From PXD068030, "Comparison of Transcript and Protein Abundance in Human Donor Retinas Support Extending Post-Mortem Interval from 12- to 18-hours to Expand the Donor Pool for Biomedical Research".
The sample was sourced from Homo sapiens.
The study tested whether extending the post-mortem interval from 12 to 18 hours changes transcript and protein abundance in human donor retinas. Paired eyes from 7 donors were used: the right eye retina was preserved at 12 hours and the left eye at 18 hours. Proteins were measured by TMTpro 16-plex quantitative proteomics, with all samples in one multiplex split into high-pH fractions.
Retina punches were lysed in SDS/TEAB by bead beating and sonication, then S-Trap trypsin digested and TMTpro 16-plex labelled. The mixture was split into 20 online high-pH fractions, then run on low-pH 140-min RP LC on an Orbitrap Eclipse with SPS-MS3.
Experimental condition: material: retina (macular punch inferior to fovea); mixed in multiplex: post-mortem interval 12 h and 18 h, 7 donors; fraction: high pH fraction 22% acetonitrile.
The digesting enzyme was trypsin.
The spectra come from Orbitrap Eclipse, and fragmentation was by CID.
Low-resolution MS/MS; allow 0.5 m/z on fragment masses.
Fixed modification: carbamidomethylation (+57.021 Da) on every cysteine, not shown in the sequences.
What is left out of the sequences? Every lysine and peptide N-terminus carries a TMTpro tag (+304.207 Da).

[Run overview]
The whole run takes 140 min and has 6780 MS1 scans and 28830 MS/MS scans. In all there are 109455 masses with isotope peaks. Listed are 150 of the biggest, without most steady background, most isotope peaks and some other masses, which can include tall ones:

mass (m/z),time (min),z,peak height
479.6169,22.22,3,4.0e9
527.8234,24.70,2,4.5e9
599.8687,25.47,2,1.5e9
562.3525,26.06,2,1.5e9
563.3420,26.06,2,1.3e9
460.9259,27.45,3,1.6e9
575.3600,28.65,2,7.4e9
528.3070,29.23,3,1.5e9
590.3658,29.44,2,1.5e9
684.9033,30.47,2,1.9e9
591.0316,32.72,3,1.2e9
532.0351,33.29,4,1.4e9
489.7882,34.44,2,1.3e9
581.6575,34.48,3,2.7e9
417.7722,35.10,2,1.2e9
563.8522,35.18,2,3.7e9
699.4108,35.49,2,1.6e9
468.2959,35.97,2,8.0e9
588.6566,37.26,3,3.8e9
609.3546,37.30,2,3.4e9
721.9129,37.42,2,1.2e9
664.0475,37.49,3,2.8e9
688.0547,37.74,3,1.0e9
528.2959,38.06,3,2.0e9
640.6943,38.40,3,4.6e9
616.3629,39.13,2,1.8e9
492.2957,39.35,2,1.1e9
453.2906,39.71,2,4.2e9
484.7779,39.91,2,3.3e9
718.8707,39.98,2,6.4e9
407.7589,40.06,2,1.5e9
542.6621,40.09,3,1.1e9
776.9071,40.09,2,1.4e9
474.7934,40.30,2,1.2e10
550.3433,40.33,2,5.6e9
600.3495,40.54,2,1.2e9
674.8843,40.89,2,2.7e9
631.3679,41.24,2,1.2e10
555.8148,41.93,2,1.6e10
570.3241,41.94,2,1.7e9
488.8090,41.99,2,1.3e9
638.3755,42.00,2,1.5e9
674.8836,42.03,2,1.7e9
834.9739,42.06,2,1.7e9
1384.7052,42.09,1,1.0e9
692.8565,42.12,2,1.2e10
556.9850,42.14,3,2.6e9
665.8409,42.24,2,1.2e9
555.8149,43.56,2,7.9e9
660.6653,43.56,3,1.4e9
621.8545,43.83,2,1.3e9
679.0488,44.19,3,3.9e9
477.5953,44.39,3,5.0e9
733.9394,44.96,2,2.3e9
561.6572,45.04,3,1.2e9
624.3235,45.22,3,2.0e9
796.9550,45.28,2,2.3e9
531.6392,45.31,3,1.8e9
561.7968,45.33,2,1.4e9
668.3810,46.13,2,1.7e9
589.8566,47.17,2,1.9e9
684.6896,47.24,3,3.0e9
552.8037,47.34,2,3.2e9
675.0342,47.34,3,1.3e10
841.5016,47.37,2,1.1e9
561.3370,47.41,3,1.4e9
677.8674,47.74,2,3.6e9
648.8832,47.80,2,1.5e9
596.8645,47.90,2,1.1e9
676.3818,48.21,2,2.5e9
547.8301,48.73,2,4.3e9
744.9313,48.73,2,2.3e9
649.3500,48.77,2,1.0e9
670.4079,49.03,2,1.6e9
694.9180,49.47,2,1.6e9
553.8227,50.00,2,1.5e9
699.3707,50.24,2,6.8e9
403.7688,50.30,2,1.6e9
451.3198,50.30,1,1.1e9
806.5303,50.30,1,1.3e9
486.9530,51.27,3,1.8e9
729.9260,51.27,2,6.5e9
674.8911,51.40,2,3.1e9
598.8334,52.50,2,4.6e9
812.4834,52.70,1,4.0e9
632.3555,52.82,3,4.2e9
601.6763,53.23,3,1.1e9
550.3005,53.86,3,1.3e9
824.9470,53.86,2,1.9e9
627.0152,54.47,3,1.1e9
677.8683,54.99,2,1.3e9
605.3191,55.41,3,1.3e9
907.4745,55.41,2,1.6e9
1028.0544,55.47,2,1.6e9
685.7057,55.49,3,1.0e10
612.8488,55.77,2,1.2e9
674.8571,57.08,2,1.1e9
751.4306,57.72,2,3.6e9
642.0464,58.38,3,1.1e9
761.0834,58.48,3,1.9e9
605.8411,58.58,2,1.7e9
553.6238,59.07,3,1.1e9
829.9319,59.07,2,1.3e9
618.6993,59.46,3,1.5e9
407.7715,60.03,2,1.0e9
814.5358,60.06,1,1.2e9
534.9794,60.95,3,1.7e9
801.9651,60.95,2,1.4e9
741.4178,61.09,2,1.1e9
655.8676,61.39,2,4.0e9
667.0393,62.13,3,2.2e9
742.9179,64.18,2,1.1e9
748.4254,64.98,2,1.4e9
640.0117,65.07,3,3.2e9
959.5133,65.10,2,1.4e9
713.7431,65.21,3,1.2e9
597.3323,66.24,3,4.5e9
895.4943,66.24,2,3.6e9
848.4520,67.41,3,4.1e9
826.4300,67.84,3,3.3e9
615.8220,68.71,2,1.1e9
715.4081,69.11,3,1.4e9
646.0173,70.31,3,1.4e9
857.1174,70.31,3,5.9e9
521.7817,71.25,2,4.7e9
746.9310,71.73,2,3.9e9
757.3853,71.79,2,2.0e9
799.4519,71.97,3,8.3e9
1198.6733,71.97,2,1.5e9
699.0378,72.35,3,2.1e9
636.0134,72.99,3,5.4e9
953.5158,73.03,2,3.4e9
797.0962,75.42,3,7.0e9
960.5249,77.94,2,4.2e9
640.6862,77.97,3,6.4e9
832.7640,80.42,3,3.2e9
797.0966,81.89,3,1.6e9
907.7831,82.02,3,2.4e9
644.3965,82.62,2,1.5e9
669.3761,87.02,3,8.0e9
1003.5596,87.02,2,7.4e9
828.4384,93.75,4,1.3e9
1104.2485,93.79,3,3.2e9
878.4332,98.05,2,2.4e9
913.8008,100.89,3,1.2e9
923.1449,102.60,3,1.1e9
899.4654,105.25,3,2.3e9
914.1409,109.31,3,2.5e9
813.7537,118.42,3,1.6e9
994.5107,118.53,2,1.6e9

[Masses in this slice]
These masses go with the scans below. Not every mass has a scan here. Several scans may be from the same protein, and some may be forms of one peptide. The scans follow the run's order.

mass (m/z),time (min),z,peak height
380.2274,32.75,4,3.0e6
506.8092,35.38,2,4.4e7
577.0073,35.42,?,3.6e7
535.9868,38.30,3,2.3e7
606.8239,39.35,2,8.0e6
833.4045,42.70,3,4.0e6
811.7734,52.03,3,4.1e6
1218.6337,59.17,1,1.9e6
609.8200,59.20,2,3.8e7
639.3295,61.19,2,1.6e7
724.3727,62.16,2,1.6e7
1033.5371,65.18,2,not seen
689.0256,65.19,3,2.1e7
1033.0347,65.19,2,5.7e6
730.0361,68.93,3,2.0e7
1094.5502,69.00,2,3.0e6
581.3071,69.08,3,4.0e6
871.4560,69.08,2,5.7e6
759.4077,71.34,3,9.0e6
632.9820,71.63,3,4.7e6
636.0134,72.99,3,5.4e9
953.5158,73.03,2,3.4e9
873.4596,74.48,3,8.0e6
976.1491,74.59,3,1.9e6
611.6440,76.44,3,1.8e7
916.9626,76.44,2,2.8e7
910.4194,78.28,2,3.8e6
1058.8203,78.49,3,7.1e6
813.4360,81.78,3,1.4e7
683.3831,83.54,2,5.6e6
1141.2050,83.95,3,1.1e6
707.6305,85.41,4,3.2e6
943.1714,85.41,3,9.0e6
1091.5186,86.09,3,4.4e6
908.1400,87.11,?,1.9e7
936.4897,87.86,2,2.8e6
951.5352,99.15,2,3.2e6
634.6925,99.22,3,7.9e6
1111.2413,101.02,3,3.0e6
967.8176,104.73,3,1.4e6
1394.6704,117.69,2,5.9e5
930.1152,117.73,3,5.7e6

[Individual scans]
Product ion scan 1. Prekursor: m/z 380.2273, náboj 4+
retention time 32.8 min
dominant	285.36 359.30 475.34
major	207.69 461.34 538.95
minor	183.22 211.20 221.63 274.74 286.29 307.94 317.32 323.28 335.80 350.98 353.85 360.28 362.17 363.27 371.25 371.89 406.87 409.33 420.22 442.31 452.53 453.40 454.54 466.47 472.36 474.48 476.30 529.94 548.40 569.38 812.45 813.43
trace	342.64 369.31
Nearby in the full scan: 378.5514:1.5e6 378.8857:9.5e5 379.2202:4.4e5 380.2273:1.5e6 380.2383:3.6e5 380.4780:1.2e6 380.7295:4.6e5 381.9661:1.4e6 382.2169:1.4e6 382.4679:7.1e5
Peak labels: 359.30 is y3; 472.36 is y4; 569.38 is y5; 285.36 is y5^2; 353.85 is y6^2; 474.48 is y8^2; 538.95 is y9^2; 442.31 is b1; 221.63 is b1^2; 342.64 is b3^2; 812.45 is b4; 406.87 is b4^2; 475.34 is b5^2; 529.94 is y9-H2O^2; 466.47 is b5-H2O^2; 360.28 is y3 isotope; 813.43 is b4 isotope
Leading candidate: HELQHPIIAR (99%)

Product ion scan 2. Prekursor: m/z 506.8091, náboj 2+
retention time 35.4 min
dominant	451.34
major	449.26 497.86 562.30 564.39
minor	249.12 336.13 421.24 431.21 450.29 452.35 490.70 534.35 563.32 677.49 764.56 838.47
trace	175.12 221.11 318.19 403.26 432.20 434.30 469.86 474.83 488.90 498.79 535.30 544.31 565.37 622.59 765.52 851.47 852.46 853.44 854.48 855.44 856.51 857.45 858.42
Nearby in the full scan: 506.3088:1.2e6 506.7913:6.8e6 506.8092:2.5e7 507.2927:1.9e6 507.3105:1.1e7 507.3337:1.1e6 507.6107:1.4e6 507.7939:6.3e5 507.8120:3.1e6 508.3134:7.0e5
Peak labels: no assignments
Leading candidate: unassigned

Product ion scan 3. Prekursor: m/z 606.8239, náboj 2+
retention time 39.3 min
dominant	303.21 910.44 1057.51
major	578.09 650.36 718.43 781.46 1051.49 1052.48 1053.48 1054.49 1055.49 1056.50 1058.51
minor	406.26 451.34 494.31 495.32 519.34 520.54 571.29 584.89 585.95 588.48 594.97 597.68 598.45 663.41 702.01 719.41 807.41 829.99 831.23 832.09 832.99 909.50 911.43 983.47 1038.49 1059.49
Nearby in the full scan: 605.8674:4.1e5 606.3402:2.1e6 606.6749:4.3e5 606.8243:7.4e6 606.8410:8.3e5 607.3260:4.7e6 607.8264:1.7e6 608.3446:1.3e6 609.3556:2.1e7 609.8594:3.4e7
Peak labels: 303.21 is y2; 807.41 is y6; 406.26 is b1; 519.34 is b2; 650.36 is b3; 781.46 is b4; 910.44 is b5; 1038.49 is b6; 597.68 is prec-H2O^2; 911.43 is b5 isotope
Leading candidate: TLMMEQR (98%)

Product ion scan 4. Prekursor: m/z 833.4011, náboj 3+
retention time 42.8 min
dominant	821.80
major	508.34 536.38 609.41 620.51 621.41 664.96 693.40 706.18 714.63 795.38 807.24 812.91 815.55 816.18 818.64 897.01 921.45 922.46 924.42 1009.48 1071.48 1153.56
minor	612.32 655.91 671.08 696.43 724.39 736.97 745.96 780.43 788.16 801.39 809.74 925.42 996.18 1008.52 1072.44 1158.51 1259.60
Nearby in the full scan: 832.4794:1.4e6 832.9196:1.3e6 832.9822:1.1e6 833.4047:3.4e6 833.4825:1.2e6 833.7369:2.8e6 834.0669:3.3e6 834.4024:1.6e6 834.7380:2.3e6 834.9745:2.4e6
Peak labels: 508.34 is y2; 609.41 is y3; 807.24 is y5; 921.45 is y6; 1008.52 is y7; 620.51 is y10^2; 671.08 is y11^2; 714.63 is y12^2; 788.16 is y13^2; 696.43 is b4; 795.38 is b5; 924.42 is b6; 1071.48 is b7; 536.38 is b7^2; 1158.51 is b8; 1259.60 is b9; 745.96 is b12^2; 897.01 is b15^2; 996.18 is b17^2; 621.41 is b9-H2O^2; 664.96 is b10-H2O^2; 693.40 is b11-H2O^2; 736.97 is b12-H2O^2; 780.43 is b13-H2O^2; 925.42 is b6 isotope; 1072.44 is b7 isotope
Leading candidate: SCSGVEFSTSGSSNTD[Dehydrated]TGK (65%) or SCSGVEFSTSGSSNT[Dehydrated]DTGK (5%) or SCSGVEFSTS[Dehydrated]GSSNTDTGK (5%)
These differ only in where the modification sits.

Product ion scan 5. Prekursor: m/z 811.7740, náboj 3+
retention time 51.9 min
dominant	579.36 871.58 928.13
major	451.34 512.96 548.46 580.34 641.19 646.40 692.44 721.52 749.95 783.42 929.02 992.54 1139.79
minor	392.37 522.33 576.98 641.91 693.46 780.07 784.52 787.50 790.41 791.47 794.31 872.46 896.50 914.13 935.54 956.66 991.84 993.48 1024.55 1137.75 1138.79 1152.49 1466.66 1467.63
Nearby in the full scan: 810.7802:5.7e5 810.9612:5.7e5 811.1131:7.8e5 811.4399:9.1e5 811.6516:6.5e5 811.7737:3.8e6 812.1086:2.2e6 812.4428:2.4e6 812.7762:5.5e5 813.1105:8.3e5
Peak labels: 451.34 is y1; 522.33 is y2; 579.36 is y3; 692.44 is y4; 935.54 is y6; 992.54 is y7; 1152.49 is y8; 646.40 is b3; 783.42 is b4; 392.37 is b4^2; 896.50 is b5; 1024.55 is b6; 512.96 is b6^2; 548.46 is b7^2; 721.52 is b10^2; 749.95 is b11^2; 871.58 is b13^2; 928.13 is b14^2; 956.66 is b15^2; 576.98 is y8^2 or b8^2; 641.19 is y9^2 or b9^2; 580.34 is y3 isotope; 693.46 is y4 isotope; 993.48 is y7 isotope
Leading candidate: EIVHIQAGQ[Deamidated]CGN[Deamidated]QIGAK (35%) or EIVHLQAGQ[Deamidated]CGN[Deamidated]QIGAK (35%) or EIVHIQAGQ[Deamidated]CGNQ[Deamidated]IGAK (20%)

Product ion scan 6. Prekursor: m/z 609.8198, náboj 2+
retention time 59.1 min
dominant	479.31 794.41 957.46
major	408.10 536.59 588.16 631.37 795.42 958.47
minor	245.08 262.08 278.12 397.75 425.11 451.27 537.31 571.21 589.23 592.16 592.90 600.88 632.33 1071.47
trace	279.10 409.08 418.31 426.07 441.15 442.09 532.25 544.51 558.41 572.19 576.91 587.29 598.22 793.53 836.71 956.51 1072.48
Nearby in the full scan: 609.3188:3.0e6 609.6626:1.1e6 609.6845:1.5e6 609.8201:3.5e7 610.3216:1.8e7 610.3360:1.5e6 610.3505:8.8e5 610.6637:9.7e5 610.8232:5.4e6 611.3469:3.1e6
Peak labels: 262.08 is y2; 425.11 is y3; 588.16 is y4; 418.31 is b1; 532.25 is b2; 631.37 is b3; 794.41 is b4; 957.46 is b5; 1071.47 is b6; 245.08 is y2-NH3; 408.10 is y3-NH3; 571.21 is y4-NH3; 600.88 is prec-H2O^2; 409.08 is y3-NH3 isotope; 426.07 is y3 isotope; 572.19 is y4-NH3 isotope; 589.23 is y4 isotope; 632.33 is b3 isotope; 795.42 is b4 isotope; 958.47 is b5 isotope; 1072.48 is b6 isotope
Leading candidate: INVYYNE (99%)

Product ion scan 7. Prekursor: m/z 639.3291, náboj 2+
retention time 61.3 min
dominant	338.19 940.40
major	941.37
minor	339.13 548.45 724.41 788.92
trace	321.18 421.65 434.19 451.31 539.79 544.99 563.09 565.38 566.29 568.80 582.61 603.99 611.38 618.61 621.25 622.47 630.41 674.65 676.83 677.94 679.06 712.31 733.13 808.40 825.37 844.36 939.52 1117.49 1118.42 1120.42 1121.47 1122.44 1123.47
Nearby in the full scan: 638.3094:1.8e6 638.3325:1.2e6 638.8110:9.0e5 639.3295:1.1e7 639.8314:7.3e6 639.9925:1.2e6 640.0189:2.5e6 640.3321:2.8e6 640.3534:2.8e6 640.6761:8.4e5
Peak labels: 338.19 is y2; 844.36 is y6; 434.19 is b1; 565.38 is b2; 712.31 is b3; 825.37 is b4; 940.40 is b5; 321.18 is y2-NH3; 630.41 is prec-H2O^2; 941.37 is b5 isotope
Leading candidate: EMFLDYR (95%)

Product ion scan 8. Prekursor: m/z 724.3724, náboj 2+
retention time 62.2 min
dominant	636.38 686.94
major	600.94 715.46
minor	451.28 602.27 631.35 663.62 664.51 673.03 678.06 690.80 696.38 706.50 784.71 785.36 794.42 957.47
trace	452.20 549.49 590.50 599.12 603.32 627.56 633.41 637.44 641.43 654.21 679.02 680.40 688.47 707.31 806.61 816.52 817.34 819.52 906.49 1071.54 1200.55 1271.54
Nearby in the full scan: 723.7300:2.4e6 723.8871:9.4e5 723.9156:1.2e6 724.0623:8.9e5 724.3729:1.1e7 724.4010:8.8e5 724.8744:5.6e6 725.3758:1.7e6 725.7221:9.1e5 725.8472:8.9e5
Against scan 6, this peptide measures about 229.11 Da heavier. Shared peaks include scan 6's b3, b4, b5 and b6. Shifted by that mass: that scan's y3 to 654.21 (y6 here), y4 to 817.34 (y7 here).
Peak labels: 654.21 is y6; 817.34 is y7; 631.35 is b3; 794.42 is b4; 957.47 is b5; 1071.54 is b6; 1200.55 is b7; 1271.54 is b8; 715.46 is prec-H2O^2
Leading candidate: INVYYNEATG (99%)

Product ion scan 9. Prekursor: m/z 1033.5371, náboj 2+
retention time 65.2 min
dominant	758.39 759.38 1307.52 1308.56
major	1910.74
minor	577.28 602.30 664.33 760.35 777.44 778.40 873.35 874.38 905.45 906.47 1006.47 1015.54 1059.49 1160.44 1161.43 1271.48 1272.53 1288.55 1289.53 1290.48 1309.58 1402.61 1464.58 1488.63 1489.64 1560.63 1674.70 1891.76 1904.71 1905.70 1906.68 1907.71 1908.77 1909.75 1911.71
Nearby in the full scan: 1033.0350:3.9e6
Peak labels: 602.30 is y5; 758.39 is y7; 873.35 is y8; 1059.49 is y9; 1160.44 is y10; 1288.55 is y11; 1488.63 is y13; 577.28 is b3; 664.33 is b4; 777.44 is b5; 905.45 is b6; 1006.47 is b7; 1307.52 is b9; 1271.48 is y11-NH3; 1289.53 is b9-H2O; 778.40 is b5 isotope; 874.38 is y8 isotope; 906.47 is b6 isotope; 1290.48 is b9-H2O isotope
Leading candidate: SNASIQTWDGVLQGER via the M+1 peak (95%)

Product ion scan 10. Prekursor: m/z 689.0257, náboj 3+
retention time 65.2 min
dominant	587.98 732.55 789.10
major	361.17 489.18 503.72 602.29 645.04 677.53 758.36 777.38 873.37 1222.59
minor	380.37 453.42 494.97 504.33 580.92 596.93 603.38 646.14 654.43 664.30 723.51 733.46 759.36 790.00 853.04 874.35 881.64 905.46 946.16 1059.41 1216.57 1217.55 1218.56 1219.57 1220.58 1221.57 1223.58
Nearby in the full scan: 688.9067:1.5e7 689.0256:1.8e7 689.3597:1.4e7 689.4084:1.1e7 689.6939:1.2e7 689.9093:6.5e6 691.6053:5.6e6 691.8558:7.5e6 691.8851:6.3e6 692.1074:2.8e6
Peak labels: 361.17 is y3; 489.18 is y4; 602.29 is y5; 758.36 is y7; 873.37 is y8; 1059.41 is y9; 580.92 is y10^2; 645.04 is y11^2; 664.30 is b4; 777.38 is b5; 905.46 is b6; 596.93 is b8^2; 654.43 is b9^2; 732.55 is b11^2; 789.10 is b12^2; 853.04 is b13^2; 881.64 is b14^2; 946.16 is b15^2; 587.98 is b8-H2O^2; 723.51 is b11-H2O^2; 603.38 is y5 isotope; 874.35 is y8 isotope
Leading candidate: SNASIQTWDGVLQGER (99%)

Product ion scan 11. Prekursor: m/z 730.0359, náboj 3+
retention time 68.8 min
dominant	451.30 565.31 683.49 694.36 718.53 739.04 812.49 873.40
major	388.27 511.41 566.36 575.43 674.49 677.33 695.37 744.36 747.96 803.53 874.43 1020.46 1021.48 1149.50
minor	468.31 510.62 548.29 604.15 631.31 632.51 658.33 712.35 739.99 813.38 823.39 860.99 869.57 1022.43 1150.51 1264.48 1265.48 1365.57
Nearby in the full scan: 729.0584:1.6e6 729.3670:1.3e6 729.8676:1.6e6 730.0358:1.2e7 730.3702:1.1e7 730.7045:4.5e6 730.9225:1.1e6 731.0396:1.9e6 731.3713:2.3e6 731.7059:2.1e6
Peak labels: 451.30 is y1; 565.31 is y2; 694.36 is y3; 823.39 is y4; 658.33 is y8^2; 860.99 is y11^2; 468.31 is b1; 631.31 is b2; 744.36 is b3; 873.40 is b4; 1020.46 is b5; 1149.50 is b6; 575.43 is b6^2; 1264.48 is b7; 1365.57 is b8; 683.49 is b8^2; 747.96 is b9^2; 812.49 is b10^2; 869.57 is b11^2; 548.29 is y2-NH3; 677.33 is y3-NH3; 674.49 is b8-H2O^2; 739.04 is b9-H2O^2; 803.53 is b10-H2O^2; 566.36 is y2 isotope; 695.37 is y3 isotope; 874.43 is b4 isotope; 1021.48 is b5 isotope; 1150.51 is b6 isotope; 1265.48 is b7 isotope
Leading candidate: YYLEFEDTEENK (99%)

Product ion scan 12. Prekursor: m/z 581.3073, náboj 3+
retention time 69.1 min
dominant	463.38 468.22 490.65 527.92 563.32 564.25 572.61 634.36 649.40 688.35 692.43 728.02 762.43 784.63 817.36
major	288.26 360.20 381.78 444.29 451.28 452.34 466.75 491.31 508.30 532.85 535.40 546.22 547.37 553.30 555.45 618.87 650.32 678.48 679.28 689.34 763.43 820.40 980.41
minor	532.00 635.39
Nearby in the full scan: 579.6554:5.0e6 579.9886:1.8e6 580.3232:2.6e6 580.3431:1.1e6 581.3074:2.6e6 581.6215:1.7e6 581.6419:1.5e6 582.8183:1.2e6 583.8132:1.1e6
Peak labels: 288.26 is y2; 444.29 is y4; 688.35 is y6; 817.36 is y7; 980.41 is y8; 490.65 is y8^2; 649.40 is b3; 762.43 is b4; 527.92 is b6^2; 678.48 is b9^2; 728.02 is b10^2; 784.63 is b11^2; 650.32 is b3 isotope; 689.34 is y6 isotope; 763.43 is b4 isotope
Leading candidate: SWALYEDEGVIR (99%)

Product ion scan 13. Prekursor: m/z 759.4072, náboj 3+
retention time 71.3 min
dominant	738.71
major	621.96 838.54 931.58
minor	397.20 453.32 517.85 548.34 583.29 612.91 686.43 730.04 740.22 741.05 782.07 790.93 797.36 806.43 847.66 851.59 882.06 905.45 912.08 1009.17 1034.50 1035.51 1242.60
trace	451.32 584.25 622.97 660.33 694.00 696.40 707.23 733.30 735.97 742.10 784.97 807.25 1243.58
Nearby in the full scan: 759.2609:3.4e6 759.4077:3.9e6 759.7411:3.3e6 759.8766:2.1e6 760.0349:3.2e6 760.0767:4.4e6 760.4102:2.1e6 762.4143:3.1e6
Peak labels: 397.20 is y3; 583.29 is y5; 696.40 is y6; 797.36 is y7; 1242.60 is y11; 621.96 is y11^2; 686.43 is y12^2; 735.97 is y13^2; 707.23 is b4; 806.43 is b5; 905.45 is b6; 453.32 is b6^2; 1034.50 is b7; 517.85 is b7^2; 740.22 is b11^2; 790.93 is b12^2; 847.66 is b13^2; 1009.17 is b16^2; 612.91 is y11-H2O^2; 782.07 is b12-H2O^2; 838.54 is b13-H2O^2; 882.06 is b14-H2O^2; 931.58 is b15-H2O^2; 584.25 is y5 isotope; 807.25 is b5 isotope; 1035.51 is b7 isotope; 1243.58 is y11 isotope
Leading candidate: VSDTVVEPYNATLSVHQL (99%)

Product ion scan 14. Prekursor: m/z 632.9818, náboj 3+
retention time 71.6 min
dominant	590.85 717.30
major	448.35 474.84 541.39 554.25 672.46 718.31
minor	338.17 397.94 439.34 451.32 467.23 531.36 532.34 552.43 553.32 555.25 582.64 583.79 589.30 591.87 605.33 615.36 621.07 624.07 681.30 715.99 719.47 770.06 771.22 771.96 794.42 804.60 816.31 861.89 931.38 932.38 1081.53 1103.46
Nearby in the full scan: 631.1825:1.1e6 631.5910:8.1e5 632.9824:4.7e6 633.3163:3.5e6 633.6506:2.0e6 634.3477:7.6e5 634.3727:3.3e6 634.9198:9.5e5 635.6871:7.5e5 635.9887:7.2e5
Peak labels: 338.17 is y2; 467.23 is y3; 554.25 is y4; 717.30 is y5; 816.31 is y6; 931.38 is y7; 1103.46 is y9; 552.43 is y9^2; 681.30 is b3; 794.42 is b4; 397.94 is b4^2; 448.35 is b5^2; 1081.53 is b7; 541.39 is b7^2; 590.85 is b8^2; 672.46 is b9^2; 715.99 is b10^2; 861.89 is b12^2; 474.84 is b6-H2O^2; 532.34 is b7-H2O^2; 555.25 is y4 isotope; 718.31 is y5 isotope; 932.38 is y7 isotope
Leading candidate: FNDITADVYSEYR (99%)

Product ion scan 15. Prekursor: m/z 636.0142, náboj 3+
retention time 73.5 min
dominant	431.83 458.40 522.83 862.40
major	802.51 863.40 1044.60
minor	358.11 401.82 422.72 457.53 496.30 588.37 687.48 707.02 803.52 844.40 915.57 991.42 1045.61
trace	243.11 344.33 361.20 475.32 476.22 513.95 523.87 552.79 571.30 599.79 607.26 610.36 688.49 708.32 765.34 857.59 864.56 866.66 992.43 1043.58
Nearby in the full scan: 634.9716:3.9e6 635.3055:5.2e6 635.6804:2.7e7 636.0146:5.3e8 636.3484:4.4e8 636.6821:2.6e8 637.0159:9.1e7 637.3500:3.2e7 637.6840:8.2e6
Peak labels: 361.20 is y3; 476.22 is y4; 607.26 is y5; 708.32 is y6; 765.34 is y7; 862.40 is y8; 431.83 is y8^2; 991.42 is y9; 496.30 is y9^2; 552.79 is y10^2; 610.36 is y11^2; 475.32 is b2; 588.37 is b3; 687.48 is b4; 802.51 is b5; 401.82 is b5^2; 915.57 is b6; 458.40 is b6^2; 1044.60 is b7; 522.83 is b7^2; 571.30 is b8^2; 844.40 is y8-H2O; 422.72 is y8-H2O^2; 707.02 is b11-H2O^2; 857.59 is b14-H2O^2; 688.49 is b4 isotope; 803.52 is b5 isotope; 863.40 is y8 isotope; 992.43 is y9 isotope; 1045.61 is b7 isotope
Leading candidate: AVLVDLEPGTMDSVR (99%)

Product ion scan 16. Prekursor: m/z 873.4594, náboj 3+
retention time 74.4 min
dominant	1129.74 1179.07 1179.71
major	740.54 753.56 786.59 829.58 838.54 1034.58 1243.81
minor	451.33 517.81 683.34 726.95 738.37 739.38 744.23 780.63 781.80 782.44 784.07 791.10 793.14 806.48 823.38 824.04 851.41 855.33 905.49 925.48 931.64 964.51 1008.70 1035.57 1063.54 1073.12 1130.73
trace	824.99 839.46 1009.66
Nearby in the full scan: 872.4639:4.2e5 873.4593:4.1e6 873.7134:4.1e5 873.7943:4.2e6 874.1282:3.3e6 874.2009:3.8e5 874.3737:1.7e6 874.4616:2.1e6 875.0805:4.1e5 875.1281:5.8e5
Against scan 13, the neutral mass is about 342.16 Da heavier. Shared peaks include that scan's b5, b6, b7, b7^2, b11^2 and b12^2. Moved by the same mass, divided by the ion's charge: scan 13's y3 to 739.38 (y6 here), y5 to 925.48 (y8 here), y11^2 to 793.14 (y14^2 here).
Peak labels: 739.38 is y6; 838.54 is y7; 925.48 is y8; 744.23 is y13^2; 793.14 is y14^2; 806.48 is b5; 905.49 is b6; 1034.58 is b7; 517.81 is b7^2; 740.54 is b11^2; 791.10 is b12^2; 1073.12 is b17^2; 1129.74 is b18^2; 1179.07 is b19^2; 1243.81 is b20^2; 784.07 is y14-H2O^2; 931.64 is b15-H2O^2; 839.46 is y7 isotope; 1035.57 is b7 isotope
Leading candidate: VSDTVVEPYNATLSVHQLVEN (99%)

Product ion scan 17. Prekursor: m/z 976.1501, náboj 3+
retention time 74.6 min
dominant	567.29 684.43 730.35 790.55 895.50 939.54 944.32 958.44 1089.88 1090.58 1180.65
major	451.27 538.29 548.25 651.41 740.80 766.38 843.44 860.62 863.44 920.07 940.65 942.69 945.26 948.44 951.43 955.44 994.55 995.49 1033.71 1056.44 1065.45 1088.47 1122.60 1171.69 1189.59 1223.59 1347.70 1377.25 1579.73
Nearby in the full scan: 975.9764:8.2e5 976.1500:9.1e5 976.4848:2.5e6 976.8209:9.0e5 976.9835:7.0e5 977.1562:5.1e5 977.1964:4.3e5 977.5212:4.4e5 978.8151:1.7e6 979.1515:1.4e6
Peak labels: 567.29 is y4; 730.35 is y5; 843.44 is y6; 944.32 is y7; 1088.47 is y9; 1189.59 is y10; 1347.70 is y12; 1090.58 is b7; 1579.73 is b11; 790.55 is b11^2; 920.07 is b14^2; 948.44 is b15^2; 1180.65 is b19^2; 958.44 is b6-H2O; 860.62 is b13-H2O^2; 939.54 is b15-H2O^2; 1033.71 is b17-H2O^2; 1171.69 is b19-H2O^2 or y10-H2O; 945.26 is y7 isotope
Leading candidate: DGEQLENNYLVSATGSTLYTQYR (90%)

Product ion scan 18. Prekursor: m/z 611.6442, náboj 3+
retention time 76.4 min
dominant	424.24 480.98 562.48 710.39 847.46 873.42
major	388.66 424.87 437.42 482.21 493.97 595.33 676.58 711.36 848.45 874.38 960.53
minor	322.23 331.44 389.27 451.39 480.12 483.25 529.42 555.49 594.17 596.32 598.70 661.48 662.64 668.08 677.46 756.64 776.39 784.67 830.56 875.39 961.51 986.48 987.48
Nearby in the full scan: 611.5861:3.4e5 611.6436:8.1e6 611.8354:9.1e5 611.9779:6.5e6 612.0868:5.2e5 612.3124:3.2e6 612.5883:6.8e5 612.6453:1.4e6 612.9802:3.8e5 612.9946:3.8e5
Peak labels: 322.23 is y2; 482.21 is y3; 595.33 is y4; 710.39 is y5; 873.42 is y6; 437.42 is y6^2; 986.48 is y7; 493.97 is y7^2; 529.42 is y8^2; 594.17 is y9^2; 776.39 is b4; 847.46 is b5; 424.24 is b5^2; 960.53 is b6; 480.98 is b6^2; 562.48 is b7^2; 676.58 is b9^2; 756.64 is b10^2; 483.25 is y3 isotope; 596.32 is y4 isotope; 711.36 is y5 isotope; 848.45 is b5 isotope; 874.38 is y6 isotope; 961.51 is b6 isotope; 987.48 is y7 isotope
Leading candidate: IDNEALYDICFR (99%)

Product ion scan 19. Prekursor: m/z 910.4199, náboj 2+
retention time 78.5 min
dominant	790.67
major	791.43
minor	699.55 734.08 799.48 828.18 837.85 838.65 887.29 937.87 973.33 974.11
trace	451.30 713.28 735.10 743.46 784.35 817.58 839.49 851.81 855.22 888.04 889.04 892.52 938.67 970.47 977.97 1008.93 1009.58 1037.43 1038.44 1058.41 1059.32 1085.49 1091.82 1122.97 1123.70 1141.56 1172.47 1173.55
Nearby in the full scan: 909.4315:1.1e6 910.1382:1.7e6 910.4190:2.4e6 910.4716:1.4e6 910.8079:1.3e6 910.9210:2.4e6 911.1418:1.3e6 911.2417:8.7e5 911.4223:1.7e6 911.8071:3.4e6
Peak labels: 970.47 is b5; 1085.49 is b6; 1172.47 is b7
Leading candidate: CNPYMDSPQSIGF (80%)

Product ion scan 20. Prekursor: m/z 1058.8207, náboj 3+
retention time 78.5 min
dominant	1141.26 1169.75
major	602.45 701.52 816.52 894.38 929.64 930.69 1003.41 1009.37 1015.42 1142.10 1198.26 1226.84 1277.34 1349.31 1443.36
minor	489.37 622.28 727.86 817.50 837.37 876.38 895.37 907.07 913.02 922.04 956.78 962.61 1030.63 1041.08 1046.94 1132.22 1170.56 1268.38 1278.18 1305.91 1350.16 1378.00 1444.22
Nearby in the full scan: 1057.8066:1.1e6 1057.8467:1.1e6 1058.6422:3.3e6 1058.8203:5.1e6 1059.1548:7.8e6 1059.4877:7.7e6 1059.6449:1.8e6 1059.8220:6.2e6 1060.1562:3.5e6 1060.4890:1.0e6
Peak labels: 622.28 is y7; 837.37 is y10; 894.38 is y11; 922.04 is b13^2; 1041.08 is b15^2; 1141.26 is b17^2; 1169.75 is b18^2; 1198.26 is b19^2; 1226.84 is b20^2; 1277.34 is b21^2; 1305.91 is b22^2; 1349.31 is b23^2; 1378.00 is b24^2; 1443.36 is b25^2; 876.38 is y11-H2O; 1132.22 is b17-H2O^2; 895.37 is y11 isotope
Leading candidate: EAESCDCLQGFQLTHSLGGGTGSGMGTL (90%)

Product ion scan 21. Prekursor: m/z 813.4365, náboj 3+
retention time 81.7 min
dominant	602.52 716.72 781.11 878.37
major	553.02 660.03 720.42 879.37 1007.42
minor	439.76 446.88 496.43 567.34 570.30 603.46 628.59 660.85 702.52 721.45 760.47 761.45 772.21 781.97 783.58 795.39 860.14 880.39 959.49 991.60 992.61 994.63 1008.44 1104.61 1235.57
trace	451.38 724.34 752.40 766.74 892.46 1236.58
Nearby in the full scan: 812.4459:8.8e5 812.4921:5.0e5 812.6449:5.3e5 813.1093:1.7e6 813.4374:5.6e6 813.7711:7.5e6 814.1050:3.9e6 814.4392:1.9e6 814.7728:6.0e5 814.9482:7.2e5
Peak labels: 878.37 is y8; 439.76 is y8^2; 1007.42 is y9; 1235.57 is y11; 724.34 is y13^2; 567.34 is b2; 892.46 is b5; 446.88 is b5^2; 991.60 is b6; 496.43 is b6^2; 1104.61 is b7; 553.02 is b7^2; 602.52 is b8^2; 660.03 is b9^2; 716.72 is b10^2; 781.11 is b11^2; 879.37 is y8 isotope; 992.61 is b6 isotope; 1008.44 is y9 isotope; 1236.58 is y11 isotope
Leading candidate: YVPR[Deamidated]AVLVDLEP[Oxidation]GTMDSVR (80%) or YVPR[Deamidated]AVLVDLEPGTM[Oxidation]DSVR (10%)
These differ only in where the modification sits.

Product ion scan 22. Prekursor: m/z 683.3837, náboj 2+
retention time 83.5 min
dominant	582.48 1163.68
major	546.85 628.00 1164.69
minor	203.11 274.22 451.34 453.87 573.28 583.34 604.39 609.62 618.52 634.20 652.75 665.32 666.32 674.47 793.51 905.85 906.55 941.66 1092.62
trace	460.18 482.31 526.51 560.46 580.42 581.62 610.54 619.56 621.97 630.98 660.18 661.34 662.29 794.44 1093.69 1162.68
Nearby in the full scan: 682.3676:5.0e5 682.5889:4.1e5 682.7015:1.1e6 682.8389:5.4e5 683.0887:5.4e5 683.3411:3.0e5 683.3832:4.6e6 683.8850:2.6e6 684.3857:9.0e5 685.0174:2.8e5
Peak labels: 203.11 is y2; 274.22 is y3; 460.18 is y5; 573.28 is y6; 793.51 is b4; 906.55 is b5; 1092.62 is b7; 1163.68 is b8; 674.47 is prec-H2O^2; 794.44 is b4 isotope; 1093.69 is b7 isotope; 1164.69 is b8 isotope
Leading candidate: EFLVLGEAPS (99%)

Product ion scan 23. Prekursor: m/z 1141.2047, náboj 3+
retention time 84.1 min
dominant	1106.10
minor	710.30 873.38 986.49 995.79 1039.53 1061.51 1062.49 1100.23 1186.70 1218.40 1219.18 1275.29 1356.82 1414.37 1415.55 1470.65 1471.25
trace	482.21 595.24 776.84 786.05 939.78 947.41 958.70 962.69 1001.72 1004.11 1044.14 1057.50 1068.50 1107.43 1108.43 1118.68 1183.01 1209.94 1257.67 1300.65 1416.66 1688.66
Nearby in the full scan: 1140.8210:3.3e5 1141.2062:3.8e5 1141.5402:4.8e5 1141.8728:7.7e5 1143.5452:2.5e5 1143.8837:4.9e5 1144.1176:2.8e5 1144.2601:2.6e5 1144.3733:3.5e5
Relative to scan 18, the neutral mass is about 1588.68 Da heavier. Shared peaks include scan 18's y3, y4, y5, y6 and y7. Shifted by that mass, divided by the ion's charge: that scan's b6^2 to 1275.29 (b19^2 here), b7^2 to 1356.82 (b20^2 here), b9^2 to 1470.65 (b22^2 here).
Peak labels: 482.21 is y3; 595.24 is y4; 710.30 is y5; 873.38 is y6; 986.49 is y7; 1057.50 is y8; 1300.65 is y10; 1688.66 is y13; 786.05 is b11^2; 947.41 is b13^2; 1004.11 is b14^2; 1061.51 is b15^2; 1118.68 is b16^2; 1183.01 is b17^2; 1275.29 is b19^2; 1356.82 is b20^2; 1414.37 is b21^2; 1470.65 is b22^2; 1039.53 is y8-H2O; 995.79 is b14-NH3^2
Leading candidate: VHQLVENTDETYCIDNEALYDICFR (99%)

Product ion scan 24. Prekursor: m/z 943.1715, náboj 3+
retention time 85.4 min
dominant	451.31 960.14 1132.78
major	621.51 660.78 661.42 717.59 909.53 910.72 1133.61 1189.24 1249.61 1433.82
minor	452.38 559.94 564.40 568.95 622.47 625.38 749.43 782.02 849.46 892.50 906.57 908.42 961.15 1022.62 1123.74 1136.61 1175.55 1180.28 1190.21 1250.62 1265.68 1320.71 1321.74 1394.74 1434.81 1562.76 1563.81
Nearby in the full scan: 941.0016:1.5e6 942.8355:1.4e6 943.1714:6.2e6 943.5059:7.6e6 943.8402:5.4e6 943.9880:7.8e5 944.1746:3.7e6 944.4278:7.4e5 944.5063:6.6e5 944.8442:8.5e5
Peak labels: 451.31 is y1; 564.40 is y2; 621.51 is y3; 749.43 is y4; 909.53 is y5; 1022.62 is y6; 1265.68 is y8; 1394.74 is y9; 849.46 is b5; 906.57 is b6; 1136.61 is b8; 568.95 is b8^2; 1249.61 is b9; 625.38 is b9^2; 1320.71 is b10; 660.78 is b10^2; 1433.82 is b11; 717.59 is b11^2; 1562.76 is b12; 782.02 is b12^2; 960.14 is b15^2; 1132.78 is b18^2; 1189.24 is b19^2; 892.50 is y5-NH3; 1123.74 is b18-H2O^2; 1180.28 is b19-H2O^2; 452.38 is y1 isotope; 622.47 is y3 isotope; 910.72 is y5 isotope; 1250.62 is b9 isotope; 1321.74 is b10 isotope; 1434.81 is b11 isotope; 1563.81 is b12 isotope
Leading candidate: TDNTLGTEIAIEDQICQGLK (99%)

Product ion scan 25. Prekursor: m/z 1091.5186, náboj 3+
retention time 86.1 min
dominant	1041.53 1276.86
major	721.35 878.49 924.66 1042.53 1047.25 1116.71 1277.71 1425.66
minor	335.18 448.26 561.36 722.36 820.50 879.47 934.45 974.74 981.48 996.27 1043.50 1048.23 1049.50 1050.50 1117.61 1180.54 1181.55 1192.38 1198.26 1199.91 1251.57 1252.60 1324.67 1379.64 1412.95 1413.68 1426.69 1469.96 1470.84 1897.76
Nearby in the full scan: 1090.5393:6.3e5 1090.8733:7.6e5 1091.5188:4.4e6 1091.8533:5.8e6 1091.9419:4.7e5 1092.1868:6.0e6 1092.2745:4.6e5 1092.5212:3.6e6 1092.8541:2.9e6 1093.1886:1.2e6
Peak labels: 335.18 is y2; 448.26 is y3; 561.36 is y4; 721.35 is y5; 820.50 is y6; 934.45 is y7; 1049.50 is y8; 1180.54 is y9; 1251.57 is y10; 1379.64 is y11; 924.66 is y15^2; 974.74 is y16^2; 1116.71 is y19^2; 1198.26 is y20^2; 878.49 is b5; 1041.53 is b6; 1324.67 is b9; 1425.66 is b10; 1047.25 is b16^2; 1276.86 is b20^2; 1469.96 is b23^2; 722.36 is y5 isotope; 879.47 is b5 isotope; 1042.53 is b6 isotope; 1050.50 is y8 isotope; 1181.55 is y9 isotope; 1252.60 is y10 isotope; 1426.69 is b10 isotope
Leading candidate: NMNTLYPDATPEELQAMDNVCIICR (99%)

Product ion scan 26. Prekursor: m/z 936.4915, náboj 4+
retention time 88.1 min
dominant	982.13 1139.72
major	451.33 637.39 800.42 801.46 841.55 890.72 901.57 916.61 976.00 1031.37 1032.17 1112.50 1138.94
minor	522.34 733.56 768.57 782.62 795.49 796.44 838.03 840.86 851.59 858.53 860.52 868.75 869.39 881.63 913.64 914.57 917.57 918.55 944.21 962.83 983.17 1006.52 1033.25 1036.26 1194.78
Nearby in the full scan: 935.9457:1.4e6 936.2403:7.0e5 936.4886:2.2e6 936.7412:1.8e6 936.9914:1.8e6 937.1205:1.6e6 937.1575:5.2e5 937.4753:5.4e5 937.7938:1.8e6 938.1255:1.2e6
Peak labels: 451.33 is y1; 522.34 is y2; 637.39 is y3; 800.42 is y4; 913.64 is y5; 733.56 is y10^2; 890.72 is y13^2; 796.44 is b4; 982.13 is b15^2; 1138.94 is b18^2; 916.61 is b14-H2O^2; 801.46 is y4 isotope
Leading candidate: FETNPEDSPADQTLIVQSQPVEVIYDAK via the M+1 peak (90%)

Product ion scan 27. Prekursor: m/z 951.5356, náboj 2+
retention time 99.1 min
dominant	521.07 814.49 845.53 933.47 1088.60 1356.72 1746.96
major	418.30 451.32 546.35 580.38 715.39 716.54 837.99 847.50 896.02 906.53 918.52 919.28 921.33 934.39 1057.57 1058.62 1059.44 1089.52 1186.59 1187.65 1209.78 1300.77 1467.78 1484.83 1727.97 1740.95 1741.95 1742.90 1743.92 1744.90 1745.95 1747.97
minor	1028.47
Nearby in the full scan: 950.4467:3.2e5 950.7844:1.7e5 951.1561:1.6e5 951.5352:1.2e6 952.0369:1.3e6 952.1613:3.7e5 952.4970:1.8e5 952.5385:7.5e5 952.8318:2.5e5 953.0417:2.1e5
Peak labels: 715.39 is y6; 814.49 is y7; 1057.57 is y9; 1186.59 is y10; 1356.72 is y12; 1484.83 is y13; 418.30 is b1; 546.35 is b2; 716.54 is b4; 845.53 is b5; 1088.60 is b7; 1187.65 is b8; 1300.77 is b9; 1727.97 is b13; 1467.78 is y13-NH3; 1089.52 is b7 isotope
Leading candidate: LQGLEQDVLQAIDR (99%)

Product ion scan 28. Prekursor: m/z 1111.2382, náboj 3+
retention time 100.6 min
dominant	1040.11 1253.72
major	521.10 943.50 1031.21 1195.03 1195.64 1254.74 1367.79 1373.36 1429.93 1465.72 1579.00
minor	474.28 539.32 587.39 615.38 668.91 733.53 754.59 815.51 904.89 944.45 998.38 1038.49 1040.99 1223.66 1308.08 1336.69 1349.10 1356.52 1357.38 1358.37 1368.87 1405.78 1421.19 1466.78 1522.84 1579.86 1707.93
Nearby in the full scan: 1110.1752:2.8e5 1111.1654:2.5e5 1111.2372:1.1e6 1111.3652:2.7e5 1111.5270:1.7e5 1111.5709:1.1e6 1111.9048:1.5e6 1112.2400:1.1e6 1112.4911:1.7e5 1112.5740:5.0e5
Peak labels: 474.28 is y4; 587.39 is y5; 815.51 is y7; 943.50 is y8; 1253.72 is y11; 1367.79 is y12; 998.38 is y17^2; 1349.10 is y24^2; 539.32 is b2; 1223.66 is b9; 1336.69 is b10; 668.91 is b10^2; 1465.72 is b11; 1579.00 is b12; 1707.93 is b13; 1040.11 is b16^2; 1195.03 is b19^2; 1373.36 is b22^2; 1429.93 is b23^2; 1522.84 is b25^2; 1031.21 is b16-H2O^2; 733.53 is b11^2 or b4-H2O; 944.45 is y8 isotope; 1254.74 is y11 isotope; 1368.87 is y12 isotope; 1466.78 is b11 isotope; 1579.86 is b12 isotope
Leading candidate: SFPDTGSLNLELEEQNPNVQDILGELR (99%)

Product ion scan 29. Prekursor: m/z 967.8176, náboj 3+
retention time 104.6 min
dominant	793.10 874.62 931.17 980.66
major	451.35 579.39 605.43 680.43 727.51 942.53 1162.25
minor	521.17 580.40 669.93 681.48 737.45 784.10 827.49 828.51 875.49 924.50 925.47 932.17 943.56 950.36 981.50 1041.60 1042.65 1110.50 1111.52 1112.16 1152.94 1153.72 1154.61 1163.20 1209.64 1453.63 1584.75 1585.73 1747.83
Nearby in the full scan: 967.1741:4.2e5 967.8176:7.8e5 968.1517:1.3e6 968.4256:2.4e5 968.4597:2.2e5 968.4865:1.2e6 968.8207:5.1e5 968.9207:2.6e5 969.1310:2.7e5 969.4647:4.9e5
Peak labels: 451.35 is y1; 579.39 is y2; 680.43 is y3; 827.49 is y4; 942.53 is y5; 1041.60 is y6; 521.17 is y6^2; 737.45 is b4; 1110.50 is b7; 1209.64 is b8; 605.43 is b8^2; 669.93 is b9^2; 1453.63 is b10; 727.51 is b10^2; 1584.75 is b11; 793.10 is b11^2; 1747.83 is b12; 874.62 is b12^2; 931.17 is b13^2; 980.66 is b14^2; 1162.25 is b17^2; 924.50 is y5-H2O; 784.10 is b11-H2O^2; 1152.94 is b17-H2O^2; 580.40 is y2 isotope; 681.48 is y3 isotope; 828.51 is y4 isotope; 943.56 is y5 isotope; 1042.65 is y6 isotope; 1585.73 is b11 isotope
Leading candidate: GDFIDEEVEDMYLVDFTQK (99%)

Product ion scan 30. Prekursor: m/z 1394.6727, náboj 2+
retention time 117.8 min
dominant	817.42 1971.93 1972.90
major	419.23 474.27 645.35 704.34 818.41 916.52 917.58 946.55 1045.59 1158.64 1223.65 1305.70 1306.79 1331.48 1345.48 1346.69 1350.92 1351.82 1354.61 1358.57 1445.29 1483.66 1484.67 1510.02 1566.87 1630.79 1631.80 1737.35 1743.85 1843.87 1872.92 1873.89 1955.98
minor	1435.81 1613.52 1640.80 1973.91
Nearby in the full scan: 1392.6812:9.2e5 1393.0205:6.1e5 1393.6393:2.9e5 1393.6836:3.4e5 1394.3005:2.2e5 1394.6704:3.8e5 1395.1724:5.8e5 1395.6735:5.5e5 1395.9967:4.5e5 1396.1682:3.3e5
Peak labels: 474.27 is y4; 704.34 is y6; 916.52 is y8; 1045.59 is y9; 1158.64 is y10; 1305.70 is y11; 1971.93 is y16; 419.23 is b1; 645.35 is b3; 946.55 is b6; 1223.65 is b8; 1354.61 is b9; 1483.66 is b10; 1630.79 is b11; 1743.85 is b12; 1872.92 is b13; 817.42 is y7 or b5; 917.58 is y8 isotope; 1306.79 is y11 isotope; 1484.67 is b10 isotope; 1873.89 is b13 isotope
Leading candidate: NPEGDENYMEFLEVLTEGLER (99%)

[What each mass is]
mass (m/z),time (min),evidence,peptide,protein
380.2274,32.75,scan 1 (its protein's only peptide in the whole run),HELQHPIIAR,CNTNAP2 (rests on one peptide)
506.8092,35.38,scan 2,unknown,-
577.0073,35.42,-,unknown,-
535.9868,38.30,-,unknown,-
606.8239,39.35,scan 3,TLMMEQR,SLC12A6 (or a close relative)
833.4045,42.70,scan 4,SCSGVEFSTSGSSNTD[Dehydrated]TGK (uncertain),"VDAC2, if the peptide is right"
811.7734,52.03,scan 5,EIVHIQAGQ[Deamidated]CGN[Deamidated]QIGAK (site uncertain),TUBB4B (or a close relative)
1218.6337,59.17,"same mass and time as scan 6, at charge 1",INVYYNE,TUBB4B (or a close relative)
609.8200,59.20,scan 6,INVYYNE,TUBB4B (or a close relative)
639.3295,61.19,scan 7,EMFLDYR,ARL2BP
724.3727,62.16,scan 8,INVYYNEATG,TUBB4B (or a close relative)
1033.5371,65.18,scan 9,SNASIQTWDGVLQGER via the M+1 peak,ADARB1
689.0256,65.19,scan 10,SNASIQTWDGVLQGER,ADARB1
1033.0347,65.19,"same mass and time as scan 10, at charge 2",SNASIQTWDGVLQGER,ADARB1
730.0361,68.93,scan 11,YYLEFEDTEENK,ARL2BP
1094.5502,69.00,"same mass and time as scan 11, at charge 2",YYLEFEDTEENK,ARL2BP
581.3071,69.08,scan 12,SWALYEDEGVIR,NCKIPSD
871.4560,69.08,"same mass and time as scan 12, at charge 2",SWALYEDEGVIR,NCKIPSD
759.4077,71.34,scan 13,VSDTVVEPYNATLSVHQL,TUBB4B (or a close relative)
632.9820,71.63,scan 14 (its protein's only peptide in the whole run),FNDITADVYSEYR,TAPT1 (rests on one peptide)
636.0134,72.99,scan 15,AVLVDLEPGTMDSVR,TUBB4B (or a close relative)
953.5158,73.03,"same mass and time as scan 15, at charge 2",AVLVDLEPGTMDSVR,TUBB4B (or a close relative)
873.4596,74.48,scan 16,VSDTVVEPYNATLSVHQLVEN,TUBB4B (or a close relative)
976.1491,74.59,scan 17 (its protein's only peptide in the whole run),DGEQLENNYLVSATGSTLYTQYR,EMB (rests on one peptide)
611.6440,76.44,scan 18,IDNEALYDICFR,TUBB4B (or a close relative)
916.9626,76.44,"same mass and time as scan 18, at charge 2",IDNEALYDICFR,TUBB4B (or a close relative)
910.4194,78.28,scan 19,CNPYMDSPQSIGF (uncertain),"PCMT1, if the peptide is right"
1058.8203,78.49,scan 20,EAESCDCLQGFQLTHSLGGGTGSGMGTL,TUBB4B (or a close relative)
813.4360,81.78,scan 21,YVPR[Deamidated]AVLVDLEP[Oxidation]GTMDSVR (site uncertain),TUBB4B (or a close relative)
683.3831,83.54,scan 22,EFLVLGEAPS,NCKIPSD
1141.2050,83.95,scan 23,VHQLVENTDETYCIDNEALYDICFR,TUBB4B (or a close relative)
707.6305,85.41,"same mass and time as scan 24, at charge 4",TDNTLGTEIAIEDQICQGLK,VDAC2
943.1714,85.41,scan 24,TDNTLGTEIAIEDQICQGLK,VDAC2
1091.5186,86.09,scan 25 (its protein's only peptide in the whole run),NMNTLYPDATPEELQAMDNVCIICR,SYVN1 (rests on one peptide)
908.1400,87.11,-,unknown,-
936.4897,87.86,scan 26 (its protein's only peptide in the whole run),FETNPEDSPADQTLIVQSQPVEVIYDAK via the M+1 peak,VPS13C (rests on one peptide)
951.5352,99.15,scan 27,LQGLEQDVLQAIDR,NCKIPSD
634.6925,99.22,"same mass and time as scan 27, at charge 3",LQGLEQDVLQAIDR,NCKIPSD
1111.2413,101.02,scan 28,SFPDTGSLNLELEEQNPNVQDILGELR,NELFA
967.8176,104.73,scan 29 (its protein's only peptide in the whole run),GDFIDEEVEDMYLVDFTQK,CCDC174 (rests on one peptide)
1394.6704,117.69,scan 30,NPEGDENYMEFLEVLTEGLER,SLC12A6
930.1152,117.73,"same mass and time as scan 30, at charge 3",NPEGDENYMEFLEVLTEGLER,SLC12A6

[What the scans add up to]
- Scans 3 and 30: 2 peptides of Solute carrier family 12 member 6 (SLC12A6, Q9UHW9). These scans cover residues 991-997 and 1114-1134 of its 1150 residues. 1 of the peptides could also come from a close relative.
- Scans 5, 6, 8, 13, 15, 16, 18, 20, 21 and 23: 10 peptides of Tubulin beta-4B chain (TUBB4B, P68371). These scans cover residues 3-19, 47-56, 59-77, 123-150 and 175-213 of its 445 residues. Each could also come from a close relative.
- Scans 7 and 11: 2 peptides of ADP-ribosylation factor-like protein 2-binding protein (ARL2BP, Q9Y2Y0). These scans cover residues 48-59 and 123-129 of its 163 residues.
- Scans 12, 22 and 27: 3 peptides of NCK-interacting protein with SH3 domain (NCKIPSD, Q9NZQ3). These scans cover residues 56-69, 400-411 and 713-722 of its 722 residues.